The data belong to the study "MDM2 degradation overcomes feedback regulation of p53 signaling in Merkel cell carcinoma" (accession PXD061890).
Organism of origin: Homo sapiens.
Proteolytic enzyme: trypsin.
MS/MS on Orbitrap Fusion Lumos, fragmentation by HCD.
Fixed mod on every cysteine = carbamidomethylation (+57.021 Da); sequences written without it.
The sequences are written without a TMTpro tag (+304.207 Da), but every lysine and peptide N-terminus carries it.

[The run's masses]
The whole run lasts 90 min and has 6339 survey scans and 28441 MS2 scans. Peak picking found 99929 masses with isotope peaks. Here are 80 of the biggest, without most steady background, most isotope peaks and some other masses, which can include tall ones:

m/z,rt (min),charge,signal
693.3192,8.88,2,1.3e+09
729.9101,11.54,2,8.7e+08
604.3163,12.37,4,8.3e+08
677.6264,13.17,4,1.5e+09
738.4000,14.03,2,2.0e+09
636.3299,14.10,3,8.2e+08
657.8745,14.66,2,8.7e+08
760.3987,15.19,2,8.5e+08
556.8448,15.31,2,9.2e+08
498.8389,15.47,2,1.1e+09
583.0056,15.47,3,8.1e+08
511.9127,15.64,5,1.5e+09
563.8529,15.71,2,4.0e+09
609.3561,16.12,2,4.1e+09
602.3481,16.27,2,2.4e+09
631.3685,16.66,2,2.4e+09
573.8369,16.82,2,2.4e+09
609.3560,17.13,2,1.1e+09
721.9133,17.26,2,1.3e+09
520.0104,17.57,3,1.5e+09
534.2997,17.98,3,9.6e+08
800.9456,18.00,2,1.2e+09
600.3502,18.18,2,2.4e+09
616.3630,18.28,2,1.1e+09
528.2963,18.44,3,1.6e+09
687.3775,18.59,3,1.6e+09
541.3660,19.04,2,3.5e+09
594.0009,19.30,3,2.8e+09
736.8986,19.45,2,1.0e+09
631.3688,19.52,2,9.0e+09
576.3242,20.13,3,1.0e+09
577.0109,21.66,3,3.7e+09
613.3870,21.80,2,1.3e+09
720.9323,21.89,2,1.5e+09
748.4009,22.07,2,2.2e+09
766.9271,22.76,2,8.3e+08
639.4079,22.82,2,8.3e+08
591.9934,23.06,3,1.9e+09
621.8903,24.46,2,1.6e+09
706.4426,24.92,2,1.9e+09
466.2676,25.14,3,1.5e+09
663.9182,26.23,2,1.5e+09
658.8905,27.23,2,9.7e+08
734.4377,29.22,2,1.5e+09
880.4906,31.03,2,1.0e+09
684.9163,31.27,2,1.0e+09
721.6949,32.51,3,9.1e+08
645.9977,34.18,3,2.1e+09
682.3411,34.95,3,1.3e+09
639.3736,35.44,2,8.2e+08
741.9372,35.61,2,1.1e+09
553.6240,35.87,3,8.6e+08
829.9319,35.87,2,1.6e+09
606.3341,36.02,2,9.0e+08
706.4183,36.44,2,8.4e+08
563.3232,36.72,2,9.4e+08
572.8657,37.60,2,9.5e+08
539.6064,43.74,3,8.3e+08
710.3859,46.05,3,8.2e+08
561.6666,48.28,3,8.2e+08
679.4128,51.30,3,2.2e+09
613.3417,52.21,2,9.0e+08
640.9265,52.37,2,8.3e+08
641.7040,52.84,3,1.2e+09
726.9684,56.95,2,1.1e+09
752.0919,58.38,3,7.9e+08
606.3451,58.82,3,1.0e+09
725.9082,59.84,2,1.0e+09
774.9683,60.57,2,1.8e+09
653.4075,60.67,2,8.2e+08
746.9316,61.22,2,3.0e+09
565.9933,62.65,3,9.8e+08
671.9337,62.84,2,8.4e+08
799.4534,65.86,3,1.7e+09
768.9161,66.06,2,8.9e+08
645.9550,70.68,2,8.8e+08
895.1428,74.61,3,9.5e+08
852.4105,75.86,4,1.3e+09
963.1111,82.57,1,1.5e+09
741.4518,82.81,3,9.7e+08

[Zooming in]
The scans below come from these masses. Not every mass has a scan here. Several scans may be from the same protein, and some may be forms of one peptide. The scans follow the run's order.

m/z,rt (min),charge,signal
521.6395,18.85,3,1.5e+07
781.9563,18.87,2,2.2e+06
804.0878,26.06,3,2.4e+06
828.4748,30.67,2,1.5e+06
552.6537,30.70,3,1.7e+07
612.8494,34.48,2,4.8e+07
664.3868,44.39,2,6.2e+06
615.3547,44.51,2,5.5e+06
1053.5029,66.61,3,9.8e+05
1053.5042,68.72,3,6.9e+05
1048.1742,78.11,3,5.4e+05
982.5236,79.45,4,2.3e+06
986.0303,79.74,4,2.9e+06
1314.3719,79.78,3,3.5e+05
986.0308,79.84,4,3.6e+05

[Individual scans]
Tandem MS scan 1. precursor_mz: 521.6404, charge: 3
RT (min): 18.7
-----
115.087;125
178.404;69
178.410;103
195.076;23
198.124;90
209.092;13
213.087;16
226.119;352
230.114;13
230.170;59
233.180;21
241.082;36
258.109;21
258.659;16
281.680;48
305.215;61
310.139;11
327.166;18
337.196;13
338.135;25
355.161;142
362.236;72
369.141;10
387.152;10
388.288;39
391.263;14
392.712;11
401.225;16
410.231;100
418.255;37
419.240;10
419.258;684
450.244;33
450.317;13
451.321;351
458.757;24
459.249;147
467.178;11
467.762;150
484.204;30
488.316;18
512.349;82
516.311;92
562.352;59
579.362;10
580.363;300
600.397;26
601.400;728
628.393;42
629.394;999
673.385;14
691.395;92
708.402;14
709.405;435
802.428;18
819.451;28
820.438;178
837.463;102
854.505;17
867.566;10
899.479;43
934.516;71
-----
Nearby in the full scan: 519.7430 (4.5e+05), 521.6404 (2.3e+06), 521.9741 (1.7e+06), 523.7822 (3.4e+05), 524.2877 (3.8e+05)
Peptide call: GGPLPQEEK, probability 99%
Fragment ions: internal PQ-CO 198.124, internal PQ 226.119, internal QE-CO 230.114, internal QE 258.109, y2-H2O++ 281.680, intact tag 305.215, internal PQE 355.161, b1 362.236, internal QEE-H2O 369.141, internal QEE 387.152, a2 391.263, y4-H2O++ 410.231, y4++ 419.240, b2 419.258, y1 451.321, y5-H2O++ 458.757, y5-NH3++ 459.249, y5++ 467.762, internal PQEE 484.204, a3 488.316, b3 516.311, y2-H2O 562.352, y2 580.363, a4 601.400, b4 629.394, y3-H2O 691.395, y3 709.405, y4-H2O 819.451, y4-NH3 820.438, y4 837.463, b6 854.505, y5 934.516

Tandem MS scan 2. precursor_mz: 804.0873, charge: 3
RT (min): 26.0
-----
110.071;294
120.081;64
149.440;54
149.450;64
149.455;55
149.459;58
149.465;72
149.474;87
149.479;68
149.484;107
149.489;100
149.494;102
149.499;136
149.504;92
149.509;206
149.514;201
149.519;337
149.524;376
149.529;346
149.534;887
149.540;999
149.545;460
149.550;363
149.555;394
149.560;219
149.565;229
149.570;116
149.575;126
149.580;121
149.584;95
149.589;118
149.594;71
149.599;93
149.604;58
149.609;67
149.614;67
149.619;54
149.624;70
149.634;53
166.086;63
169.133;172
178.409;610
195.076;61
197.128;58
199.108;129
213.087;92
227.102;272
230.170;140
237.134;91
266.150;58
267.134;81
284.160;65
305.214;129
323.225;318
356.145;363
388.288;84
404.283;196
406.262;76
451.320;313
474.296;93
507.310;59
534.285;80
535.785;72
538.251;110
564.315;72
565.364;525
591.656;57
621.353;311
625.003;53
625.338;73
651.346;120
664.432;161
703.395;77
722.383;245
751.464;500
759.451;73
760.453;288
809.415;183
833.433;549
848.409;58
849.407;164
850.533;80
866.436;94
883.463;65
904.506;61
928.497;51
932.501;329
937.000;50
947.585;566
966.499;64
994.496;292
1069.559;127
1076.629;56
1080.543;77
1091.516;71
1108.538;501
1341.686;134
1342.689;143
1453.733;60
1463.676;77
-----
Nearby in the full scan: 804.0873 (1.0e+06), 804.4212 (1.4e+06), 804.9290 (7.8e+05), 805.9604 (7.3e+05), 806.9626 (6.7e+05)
Peptide call: VCSASGQNPEEPVSVNK, probability 99%
Fragment ions: internal PVS-H2O 266.150, internal PVS 284.160, intact tag 305.214, internal PEE 356.145, b1 404.283, y1 451.320, y6++ 474.296, b2 564.315, y2 565.364, b3 651.346, y3 664.432, b4 722.383, y4 751.464, b5 809.415, y5 850.533, b6 866.436, y6 947.585, a7 966.499, b7 994.496, y7 1076.629, a8 1080.543, b8-NH3 1091.516, b8 1108.538, b11 1463.676

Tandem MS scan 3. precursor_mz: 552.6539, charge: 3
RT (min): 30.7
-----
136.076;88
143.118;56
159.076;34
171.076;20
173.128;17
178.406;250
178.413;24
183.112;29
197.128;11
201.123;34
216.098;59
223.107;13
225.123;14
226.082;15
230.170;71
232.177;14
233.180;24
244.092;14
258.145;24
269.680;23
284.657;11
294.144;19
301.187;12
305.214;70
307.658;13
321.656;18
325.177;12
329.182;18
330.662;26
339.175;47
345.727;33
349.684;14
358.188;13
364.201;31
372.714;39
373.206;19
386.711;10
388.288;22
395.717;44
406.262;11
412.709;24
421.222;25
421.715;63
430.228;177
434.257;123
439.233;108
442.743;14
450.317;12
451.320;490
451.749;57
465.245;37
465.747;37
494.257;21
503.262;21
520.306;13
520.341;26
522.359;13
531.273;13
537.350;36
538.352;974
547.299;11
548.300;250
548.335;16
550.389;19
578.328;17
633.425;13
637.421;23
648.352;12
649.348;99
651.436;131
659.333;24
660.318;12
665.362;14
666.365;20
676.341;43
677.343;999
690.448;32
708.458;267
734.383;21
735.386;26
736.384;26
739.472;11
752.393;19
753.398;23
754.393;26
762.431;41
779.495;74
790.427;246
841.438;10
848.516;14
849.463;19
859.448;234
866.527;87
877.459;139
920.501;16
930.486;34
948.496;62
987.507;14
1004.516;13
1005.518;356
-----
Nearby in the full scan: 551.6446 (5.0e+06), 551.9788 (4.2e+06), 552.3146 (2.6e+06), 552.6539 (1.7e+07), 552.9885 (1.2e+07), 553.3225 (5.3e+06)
Peptide call: ENELSAGLSK, probability 99%
Fragment ions: internal SA 159.076, internal LS-CO 173.128, internal LS-H2O 183.112, internal LS 201.123, internal SAG 216.098, internal NE-H2O 226.082, internal NE 244.092, internal GLS 258.145, y2++ 269.680, intact tag 305.214, internal LSAG 329.182, y4-H2O++ 345.727, a1 406.262, b1 434.257, y1 451.320, a2 520.306, y2-H2O 520.341, b2-NH3 531.273, y2 538.352, b2 548.300, y3-H2O 633.425, a3 649.348, y3 651.436, b3-H2O 659.333, b3-NH3 660.318, b3 677.343, y4-H2O 690.448, y4 708.458, a4 762.431, y5 779.495, b4 790.427, y6-H2O 848.516, a5 849.463, b5-H2O 859.448, y6 866.527, b5 877.459, a6 920.501, b6-H2O 930.486, b6 948.496, b7-H2O 987.507, b7 1005.518

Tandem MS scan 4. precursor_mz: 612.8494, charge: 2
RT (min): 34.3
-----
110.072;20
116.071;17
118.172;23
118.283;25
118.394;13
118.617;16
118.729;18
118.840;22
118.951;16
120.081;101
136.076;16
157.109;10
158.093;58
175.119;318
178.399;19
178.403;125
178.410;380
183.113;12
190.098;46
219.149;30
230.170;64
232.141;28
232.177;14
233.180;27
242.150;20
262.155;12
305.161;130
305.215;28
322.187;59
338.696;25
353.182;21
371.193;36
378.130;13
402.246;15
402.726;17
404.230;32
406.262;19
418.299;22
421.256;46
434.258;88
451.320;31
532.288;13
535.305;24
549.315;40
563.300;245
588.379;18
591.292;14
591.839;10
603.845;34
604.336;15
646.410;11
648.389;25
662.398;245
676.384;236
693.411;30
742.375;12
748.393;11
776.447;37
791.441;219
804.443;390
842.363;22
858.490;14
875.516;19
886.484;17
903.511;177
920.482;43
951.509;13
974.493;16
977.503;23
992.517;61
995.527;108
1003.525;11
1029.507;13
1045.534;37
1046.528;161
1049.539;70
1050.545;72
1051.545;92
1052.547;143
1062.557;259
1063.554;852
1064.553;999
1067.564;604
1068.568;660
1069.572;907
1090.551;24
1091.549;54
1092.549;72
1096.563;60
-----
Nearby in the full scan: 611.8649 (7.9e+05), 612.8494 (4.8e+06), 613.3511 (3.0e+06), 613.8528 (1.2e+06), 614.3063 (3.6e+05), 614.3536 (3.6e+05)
Peptide call: EELQVFR, probability 99%
Fragment ions: imm. F 120.081, y1-H2O 157.109, y1-NH3 158.093, y1 175.119, y2-NH3 305.161, intact tag 305.215, y2 322.187, internal ELQ-H2O 353.182, internal ELQ 371.193, y3-NH3 404.230, a1 406.262, y3 421.256, b1 434.258, y4-NH3 532.288, a2 535.305, y4 549.315, b2 563.300, p-H2O++ 603.845, p-NH3++ 604.336, a3 648.389, y5 662.398, b3 676.384, a4 776.447, y6 791.441, b4 804.443, a5 875.516, b5-NH3 886.484, b5 903.511

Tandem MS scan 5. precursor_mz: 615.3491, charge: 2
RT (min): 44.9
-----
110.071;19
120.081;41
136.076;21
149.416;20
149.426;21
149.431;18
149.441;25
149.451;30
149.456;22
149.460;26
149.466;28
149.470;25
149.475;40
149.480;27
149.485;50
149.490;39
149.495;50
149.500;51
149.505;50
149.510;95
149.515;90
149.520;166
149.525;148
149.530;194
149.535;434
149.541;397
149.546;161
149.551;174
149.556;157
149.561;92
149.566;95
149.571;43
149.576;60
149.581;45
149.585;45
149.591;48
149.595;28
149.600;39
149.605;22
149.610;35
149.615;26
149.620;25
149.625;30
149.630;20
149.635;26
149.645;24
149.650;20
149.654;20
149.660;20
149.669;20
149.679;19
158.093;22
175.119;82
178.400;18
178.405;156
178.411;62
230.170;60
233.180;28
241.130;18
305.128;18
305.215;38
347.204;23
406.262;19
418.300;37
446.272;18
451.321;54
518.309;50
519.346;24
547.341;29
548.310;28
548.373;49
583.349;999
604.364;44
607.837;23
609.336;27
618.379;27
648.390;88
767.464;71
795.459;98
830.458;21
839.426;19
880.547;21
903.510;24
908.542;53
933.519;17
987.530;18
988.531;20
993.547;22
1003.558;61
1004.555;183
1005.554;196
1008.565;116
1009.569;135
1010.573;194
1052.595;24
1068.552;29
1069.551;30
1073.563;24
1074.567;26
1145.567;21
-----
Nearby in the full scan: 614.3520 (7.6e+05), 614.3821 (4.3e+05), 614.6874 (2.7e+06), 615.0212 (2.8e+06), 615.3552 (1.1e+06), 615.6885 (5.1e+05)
Peptide call: TLEFLM(ox)R, probability 90%
Fragment ions: imm. F 120.081, y1-NH3 158.093, y1 175.119, y2-NH3 305.128, intact tag 305.215, b1 406.262, y4-CH4SO 518.309, b2 519.346, p-CH4SO++ 583.349, b3 648.390, a4 767.464, b4 795.459, a5 880.547, b5 908.542

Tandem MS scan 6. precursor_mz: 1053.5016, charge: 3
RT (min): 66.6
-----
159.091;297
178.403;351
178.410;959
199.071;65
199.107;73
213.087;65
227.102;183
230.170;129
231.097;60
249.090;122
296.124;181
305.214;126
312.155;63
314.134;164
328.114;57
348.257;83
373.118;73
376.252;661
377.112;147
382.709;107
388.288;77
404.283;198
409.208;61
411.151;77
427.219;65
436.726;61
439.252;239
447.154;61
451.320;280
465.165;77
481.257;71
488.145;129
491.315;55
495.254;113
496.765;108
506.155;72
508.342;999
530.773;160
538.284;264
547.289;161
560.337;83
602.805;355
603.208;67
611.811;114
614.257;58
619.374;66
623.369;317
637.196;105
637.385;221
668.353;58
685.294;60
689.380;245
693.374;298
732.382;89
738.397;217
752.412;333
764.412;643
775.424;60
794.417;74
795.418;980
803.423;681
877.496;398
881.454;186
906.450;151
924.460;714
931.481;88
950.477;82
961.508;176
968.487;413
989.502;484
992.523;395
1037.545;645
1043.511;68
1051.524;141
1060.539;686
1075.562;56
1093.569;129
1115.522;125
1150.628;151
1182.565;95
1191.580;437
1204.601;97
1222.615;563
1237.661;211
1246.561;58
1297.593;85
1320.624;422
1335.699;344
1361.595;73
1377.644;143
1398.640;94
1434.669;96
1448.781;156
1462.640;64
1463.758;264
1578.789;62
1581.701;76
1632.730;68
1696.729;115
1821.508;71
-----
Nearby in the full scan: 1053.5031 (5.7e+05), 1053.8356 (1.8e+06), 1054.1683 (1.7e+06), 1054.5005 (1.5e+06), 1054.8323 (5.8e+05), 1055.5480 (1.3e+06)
Peptide call: VSSDALDTELLTM(ox)TDMM(ox)SEDEGK, probability 95%
Fragment ions: intact tag 305.214, b1 404.283, y1 451.320, internal TM(ox)TD 465.165, b2 491.315, y2 508.342, b3-H2O 560.337, y3-H2O 619.374, y3 637.385, b4 693.374, y4 752.412, b5 764.412, b6 877.496, y5 881.454, y6-H2O 950.477, y6 968.487, b7 992.523, y7-CH4SO 1051.524, b8-H2O 1075.562, b8 1093.569, y7 1115.522, y8-CH4SO 1182.565, b9-H2O 1204.601, b9 1222.615, y8 1246.561, y9-CH4SO 1297.593, b10 1335.699, y9 1361.595, y10-CH4SO 1398.640, b11 1448.781, y10 1462.640
Probable co-eluting peptide: APSENWAMEGGM(ox)DPESLLEGDDGK [z=3] - y3 623.369, b4 689.380, y4 738.397, y5 795.418, b5 803.423, y6 924.460, b6 989.502, y7 1037.545, b7 1060.539, y8 1150.628, b8 1191.580, y9 1237.661, b9 1320.624, b10 1377.644, b11 1434.669, y11 1463.758, y12 1578.789, b12 1581.701, b13 1696.729

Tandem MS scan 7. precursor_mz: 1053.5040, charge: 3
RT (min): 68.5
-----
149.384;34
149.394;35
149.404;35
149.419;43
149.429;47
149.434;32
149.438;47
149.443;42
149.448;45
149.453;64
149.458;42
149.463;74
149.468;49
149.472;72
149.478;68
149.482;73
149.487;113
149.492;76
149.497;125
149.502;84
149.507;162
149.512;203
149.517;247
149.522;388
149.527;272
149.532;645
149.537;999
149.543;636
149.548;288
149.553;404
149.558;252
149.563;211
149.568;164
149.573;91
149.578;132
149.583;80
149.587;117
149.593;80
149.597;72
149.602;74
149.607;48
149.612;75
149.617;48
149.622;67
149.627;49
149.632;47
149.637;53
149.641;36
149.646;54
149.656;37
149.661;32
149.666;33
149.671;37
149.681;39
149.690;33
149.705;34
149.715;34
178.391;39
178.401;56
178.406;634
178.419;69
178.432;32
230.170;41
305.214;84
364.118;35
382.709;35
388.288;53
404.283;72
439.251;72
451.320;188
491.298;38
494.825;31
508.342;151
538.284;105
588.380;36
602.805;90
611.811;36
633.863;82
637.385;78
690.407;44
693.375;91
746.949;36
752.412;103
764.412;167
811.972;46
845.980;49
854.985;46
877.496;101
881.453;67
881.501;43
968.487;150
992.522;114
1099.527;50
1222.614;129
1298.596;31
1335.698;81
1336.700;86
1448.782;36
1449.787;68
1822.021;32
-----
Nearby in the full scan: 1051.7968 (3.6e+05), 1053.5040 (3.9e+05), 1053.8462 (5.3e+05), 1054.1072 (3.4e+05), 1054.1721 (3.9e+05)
The same precursor as scan 6, but 2 min later. A modification may sit on another residue here, which would move the fragments between the two sites. Shared peaks include scan 6's b10, b11, y1, y2, y3, y4, y5 and y6.
Peptide call: VSSDALDTELLTM(ox)TDM(ox)MSEDEGK, probability 85%
Fragment ions: intact tag 305.214, b1 404.283, y1 451.320, y2 508.342, y3 637.385, b4 693.375, y4 752.412, b5 764.412, b6 877.496, y5 881.453, y6 968.487, b7 992.522, y7 1099.527, b9 1222.614, b10 1335.698, b10 13C 1336.700, b11 1448.782

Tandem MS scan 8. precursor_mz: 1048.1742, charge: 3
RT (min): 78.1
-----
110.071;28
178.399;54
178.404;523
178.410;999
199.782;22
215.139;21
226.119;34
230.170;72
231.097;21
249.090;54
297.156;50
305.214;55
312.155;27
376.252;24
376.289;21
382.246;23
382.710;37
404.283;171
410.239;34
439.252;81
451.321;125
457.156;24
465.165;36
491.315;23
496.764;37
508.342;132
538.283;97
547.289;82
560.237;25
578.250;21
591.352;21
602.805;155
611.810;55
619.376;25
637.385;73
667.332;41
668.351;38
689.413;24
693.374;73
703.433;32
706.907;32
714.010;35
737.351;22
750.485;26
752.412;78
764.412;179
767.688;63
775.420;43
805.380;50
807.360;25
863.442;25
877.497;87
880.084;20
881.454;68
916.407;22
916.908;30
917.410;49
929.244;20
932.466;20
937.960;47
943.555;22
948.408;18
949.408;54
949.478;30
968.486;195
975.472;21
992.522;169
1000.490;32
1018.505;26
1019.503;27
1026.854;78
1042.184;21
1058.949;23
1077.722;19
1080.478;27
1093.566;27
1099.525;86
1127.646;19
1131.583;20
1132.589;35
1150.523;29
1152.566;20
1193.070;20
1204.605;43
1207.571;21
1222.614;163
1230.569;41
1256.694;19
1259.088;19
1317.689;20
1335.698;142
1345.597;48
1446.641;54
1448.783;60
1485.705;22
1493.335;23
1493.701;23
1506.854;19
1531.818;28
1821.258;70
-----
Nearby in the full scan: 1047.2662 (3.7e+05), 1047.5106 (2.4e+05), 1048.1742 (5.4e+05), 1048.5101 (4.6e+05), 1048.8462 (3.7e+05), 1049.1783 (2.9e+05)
Against scan 6, the neutral mass is about 15.98 Da lighter. Recurring here: that scan's b10, b11, y1, y2, y3, y4, y5 and y6. Moved by the same mass: scan 6's y7 to 1099.525, y8 to 1230.569, y9 to 1345.597, y10 to 1446.641.
Peptide call: VSSDALDTELLTM(ox)TDMMSEDEGK, probability 99%
Fragment ions: intact tag 305.214, a1 376.289, b1 404.283, y1 451.321, internal TM(ox)TD 465.165, b2 491.315, y2 508.342, y3-H2O 619.376, y3 637.385, b4 693.374, y4 752.412, b5 764.412, y5-H2O 863.442, b6 877.497, y5 881.454, y6 968.486, b7 992.522, b8 1093.566, y7 1099.525, b9-H2O 1204.605, b9 1222.614, y8 1230.569, b10-H2O 1317.689, b10 1335.698, y9 1345.597, y10 1446.641, b11 1448.783, b12-H2O 1531.818

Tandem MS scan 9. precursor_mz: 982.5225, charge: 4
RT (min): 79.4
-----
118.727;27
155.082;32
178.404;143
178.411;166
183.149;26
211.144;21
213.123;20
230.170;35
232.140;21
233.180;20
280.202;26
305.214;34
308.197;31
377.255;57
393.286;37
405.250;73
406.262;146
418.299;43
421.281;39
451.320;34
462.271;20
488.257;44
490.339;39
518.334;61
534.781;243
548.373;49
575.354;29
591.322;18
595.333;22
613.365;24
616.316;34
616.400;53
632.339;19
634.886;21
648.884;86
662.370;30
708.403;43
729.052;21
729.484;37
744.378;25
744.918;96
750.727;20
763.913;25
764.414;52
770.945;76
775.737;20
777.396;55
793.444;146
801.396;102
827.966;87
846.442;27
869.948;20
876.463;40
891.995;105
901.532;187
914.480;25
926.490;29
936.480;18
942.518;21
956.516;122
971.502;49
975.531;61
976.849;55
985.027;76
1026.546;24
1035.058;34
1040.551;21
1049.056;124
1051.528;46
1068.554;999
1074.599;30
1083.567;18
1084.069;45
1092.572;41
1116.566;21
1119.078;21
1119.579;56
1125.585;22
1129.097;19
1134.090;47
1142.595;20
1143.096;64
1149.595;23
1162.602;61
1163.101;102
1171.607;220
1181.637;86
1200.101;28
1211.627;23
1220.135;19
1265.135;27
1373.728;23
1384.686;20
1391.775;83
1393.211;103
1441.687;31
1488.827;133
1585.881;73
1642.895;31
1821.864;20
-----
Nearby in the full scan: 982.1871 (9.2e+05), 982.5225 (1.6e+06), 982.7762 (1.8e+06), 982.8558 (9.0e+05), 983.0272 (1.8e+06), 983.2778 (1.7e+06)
Peptide call: TPLLGDGPR(me)APFNQEGQSTGPPPLIPGLGQQGAQGR, probability 85%
Fragment ions: internal GP 155.082, internal PL-CO 183.149, internal PL 211.144, y2 232.140, intact tag 305.214, internal PPL 308.197, internal PPPL 405.250, b1 406.262, internal PPLI 421.281, y5 488.257, internal PPPLI 518.334, y11++ 534.781, internal PPLIPG 575.354, y12++ 591.322, b9++ 613.365, y6 616.316, b3 616.400, b10++ 648.884, b4 729.484, y7 744.378, y15++ 744.918, b12++ 770.945, y16++ 793.444, y8 801.396, b13++ 827.966, b14++ 891.995, b6 901.532, y9 914.480, b15++ 956.516, y10 971.502, b16++ 985.027, b17-NH3++ 1040.551, b17++ 1049.056, y11-NH3 1051.528, y11 1068.554, b18-H2O++ 1083.567, b18-H2O++ 13C 1084.069, b18++ 1092.572, b19-H2O++ 1134.090, b19++ 1143.096, b20-H2O++ 1162.602, b20-NH3++ 1163.101, b20++ 1171.607, y12 1181.637, b21-NH3++ 1211.627, b21++ 1220.135, b24++ 1373.728, y14 1391.775, y15 1488.827, y16 1585.881, y17 1642.895

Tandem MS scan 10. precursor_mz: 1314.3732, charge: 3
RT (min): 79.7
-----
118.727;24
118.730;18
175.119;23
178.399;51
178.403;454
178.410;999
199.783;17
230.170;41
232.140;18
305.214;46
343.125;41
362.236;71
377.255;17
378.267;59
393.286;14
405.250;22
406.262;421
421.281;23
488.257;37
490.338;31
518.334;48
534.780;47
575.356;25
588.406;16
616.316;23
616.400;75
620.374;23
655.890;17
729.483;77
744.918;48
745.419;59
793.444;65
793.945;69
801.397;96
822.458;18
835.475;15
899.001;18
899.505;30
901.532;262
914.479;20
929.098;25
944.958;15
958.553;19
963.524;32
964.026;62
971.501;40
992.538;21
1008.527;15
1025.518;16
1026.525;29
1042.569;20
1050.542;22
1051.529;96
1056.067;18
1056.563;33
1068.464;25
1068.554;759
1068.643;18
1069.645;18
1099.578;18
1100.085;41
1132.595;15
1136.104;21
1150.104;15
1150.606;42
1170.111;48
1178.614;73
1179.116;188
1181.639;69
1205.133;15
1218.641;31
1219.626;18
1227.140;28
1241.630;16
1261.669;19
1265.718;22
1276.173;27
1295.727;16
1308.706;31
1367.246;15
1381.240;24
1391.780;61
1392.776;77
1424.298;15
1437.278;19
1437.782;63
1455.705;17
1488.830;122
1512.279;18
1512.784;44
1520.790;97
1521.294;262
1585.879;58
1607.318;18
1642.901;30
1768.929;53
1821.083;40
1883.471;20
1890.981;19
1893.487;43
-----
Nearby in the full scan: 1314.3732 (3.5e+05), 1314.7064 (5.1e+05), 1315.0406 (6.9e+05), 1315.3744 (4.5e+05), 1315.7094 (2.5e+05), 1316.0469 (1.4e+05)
Against scan 9, the neutral mass is about 14.04 Da heavier. The peaks in common include that scan's y11++, y12, y14, y15, y15++, y16, y16++ and y17. Shifted by that mass, divided by the ion's charge: scan 9's b9++ to 620.374, b10++ to 655.890, b14++ to 899.001, b15++ to 963.524, b17++ to 1056.067.
Peptide call: TPLLGDGPR(me2)APFNQEGQSTGPPPLIPGLGQQGAQGR, probability 85%
Fragment ions: y1 175.119, y2 232.140, intact tag 305.214, a1 378.267, internal PPPL 405.250, b1 406.262, internal PPLI 421.281, y5 488.257, internal PPPLI 518.334, y11++ 534.780, internal PPLIPG 575.356, a3 588.406, y6 616.316, b3 616.400, b9++ 620.374, b10++ 655.890, b4 729.483, y15++ 744.918, y15++ 13C 745.419, y16++ 793.444, y16++ 13C 793.945, y8 801.397, b14++ 899.001, b14++ 13C 899.505, b6 901.532, y9 914.479, b7 958.553, b15++ 963.524, b15++ 13C 964.026, y10 971.501, y21++ 1008.527, y11-NH3 1051.529, b17++ 1056.067, b17++ 13C 1056.563, y11 1068.554, b18++ 1099.578, b18++ 13C 1100.085, b19++ 1150.104, b20-NH3++ 1170.111, b20++ 1178.614, b20++ 13C 1179.116, y12 1181.639, b21++ 1227.140, p-NH3+++ 1308.706, y14 1391.780, y14 13C 1392.776, b25++ 1437.278, b25++ 13C 1437.782, y15 1488.830, y30-NH3++ 1512.279, y30-NH3++ 13C 1512.784, y30++ 1520.790, y30++ 13C 1521.294, y16 1585.879, y17 1642.901

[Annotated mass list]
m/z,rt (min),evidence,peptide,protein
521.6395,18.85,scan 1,GGPLPQEEK,WDR33
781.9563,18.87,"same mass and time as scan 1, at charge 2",GGPLPQEEK,WDR33
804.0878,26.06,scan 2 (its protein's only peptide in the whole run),VCSASGQNPEEPVSVNK,PDIK1L (rests on one peptide)
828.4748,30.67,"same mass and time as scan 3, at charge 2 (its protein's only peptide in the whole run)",ENELSAGLSK,GMNN (rests on one peptide)
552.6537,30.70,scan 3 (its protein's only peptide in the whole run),ENELSAGLSK,GMNN (rests on one peptide)
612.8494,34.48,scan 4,EELQVFR,WDR33
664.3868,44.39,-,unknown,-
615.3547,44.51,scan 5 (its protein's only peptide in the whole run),TLEFLM(ox)R,ARHGAP30 (or a close relative) (rests on one peptide)
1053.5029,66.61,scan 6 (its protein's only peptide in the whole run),VSSDALDTELLTM(ox)TDMM(ox)SEDEGK,ZMYM2 (rests on one peptide)
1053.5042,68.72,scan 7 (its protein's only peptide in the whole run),VSSDALDTELLTM(ox)TDM(ox)MSEDEGK,ZMYM2 (rests on one peptide)
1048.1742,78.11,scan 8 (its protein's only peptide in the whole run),VSSDALDTELLTM(ox)TDMMSEDEGK,ZMYM2 (rests on one peptide)
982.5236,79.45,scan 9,TPLLGDGPR(me)APFNQEGQSTGPPPLIPGLGQQGAQGR,WDR33
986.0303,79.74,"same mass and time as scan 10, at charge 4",TPLLGDGPR(me2)APFNQEGQSTGPPPLIPGLGQQGAQGR,WDR33
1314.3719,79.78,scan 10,TPLLGDGPR(me2)APFNQEGQSTGPPPLIPGLGQQGAQGR,WDR33
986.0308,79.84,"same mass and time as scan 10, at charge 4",TPLLGDGPR(me2)APFNQEGQSTGPPPLIPGLGQQGAQGR,WDR33

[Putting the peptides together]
- Scans 1, 4, 9 and 10: 3 peptides of pre-mRNA 3' end processing protein WDR33 (WDR33, Q9C0J8). These scans cover residues 322-328, 907-942 and 1036-1044 of its 1336 residues.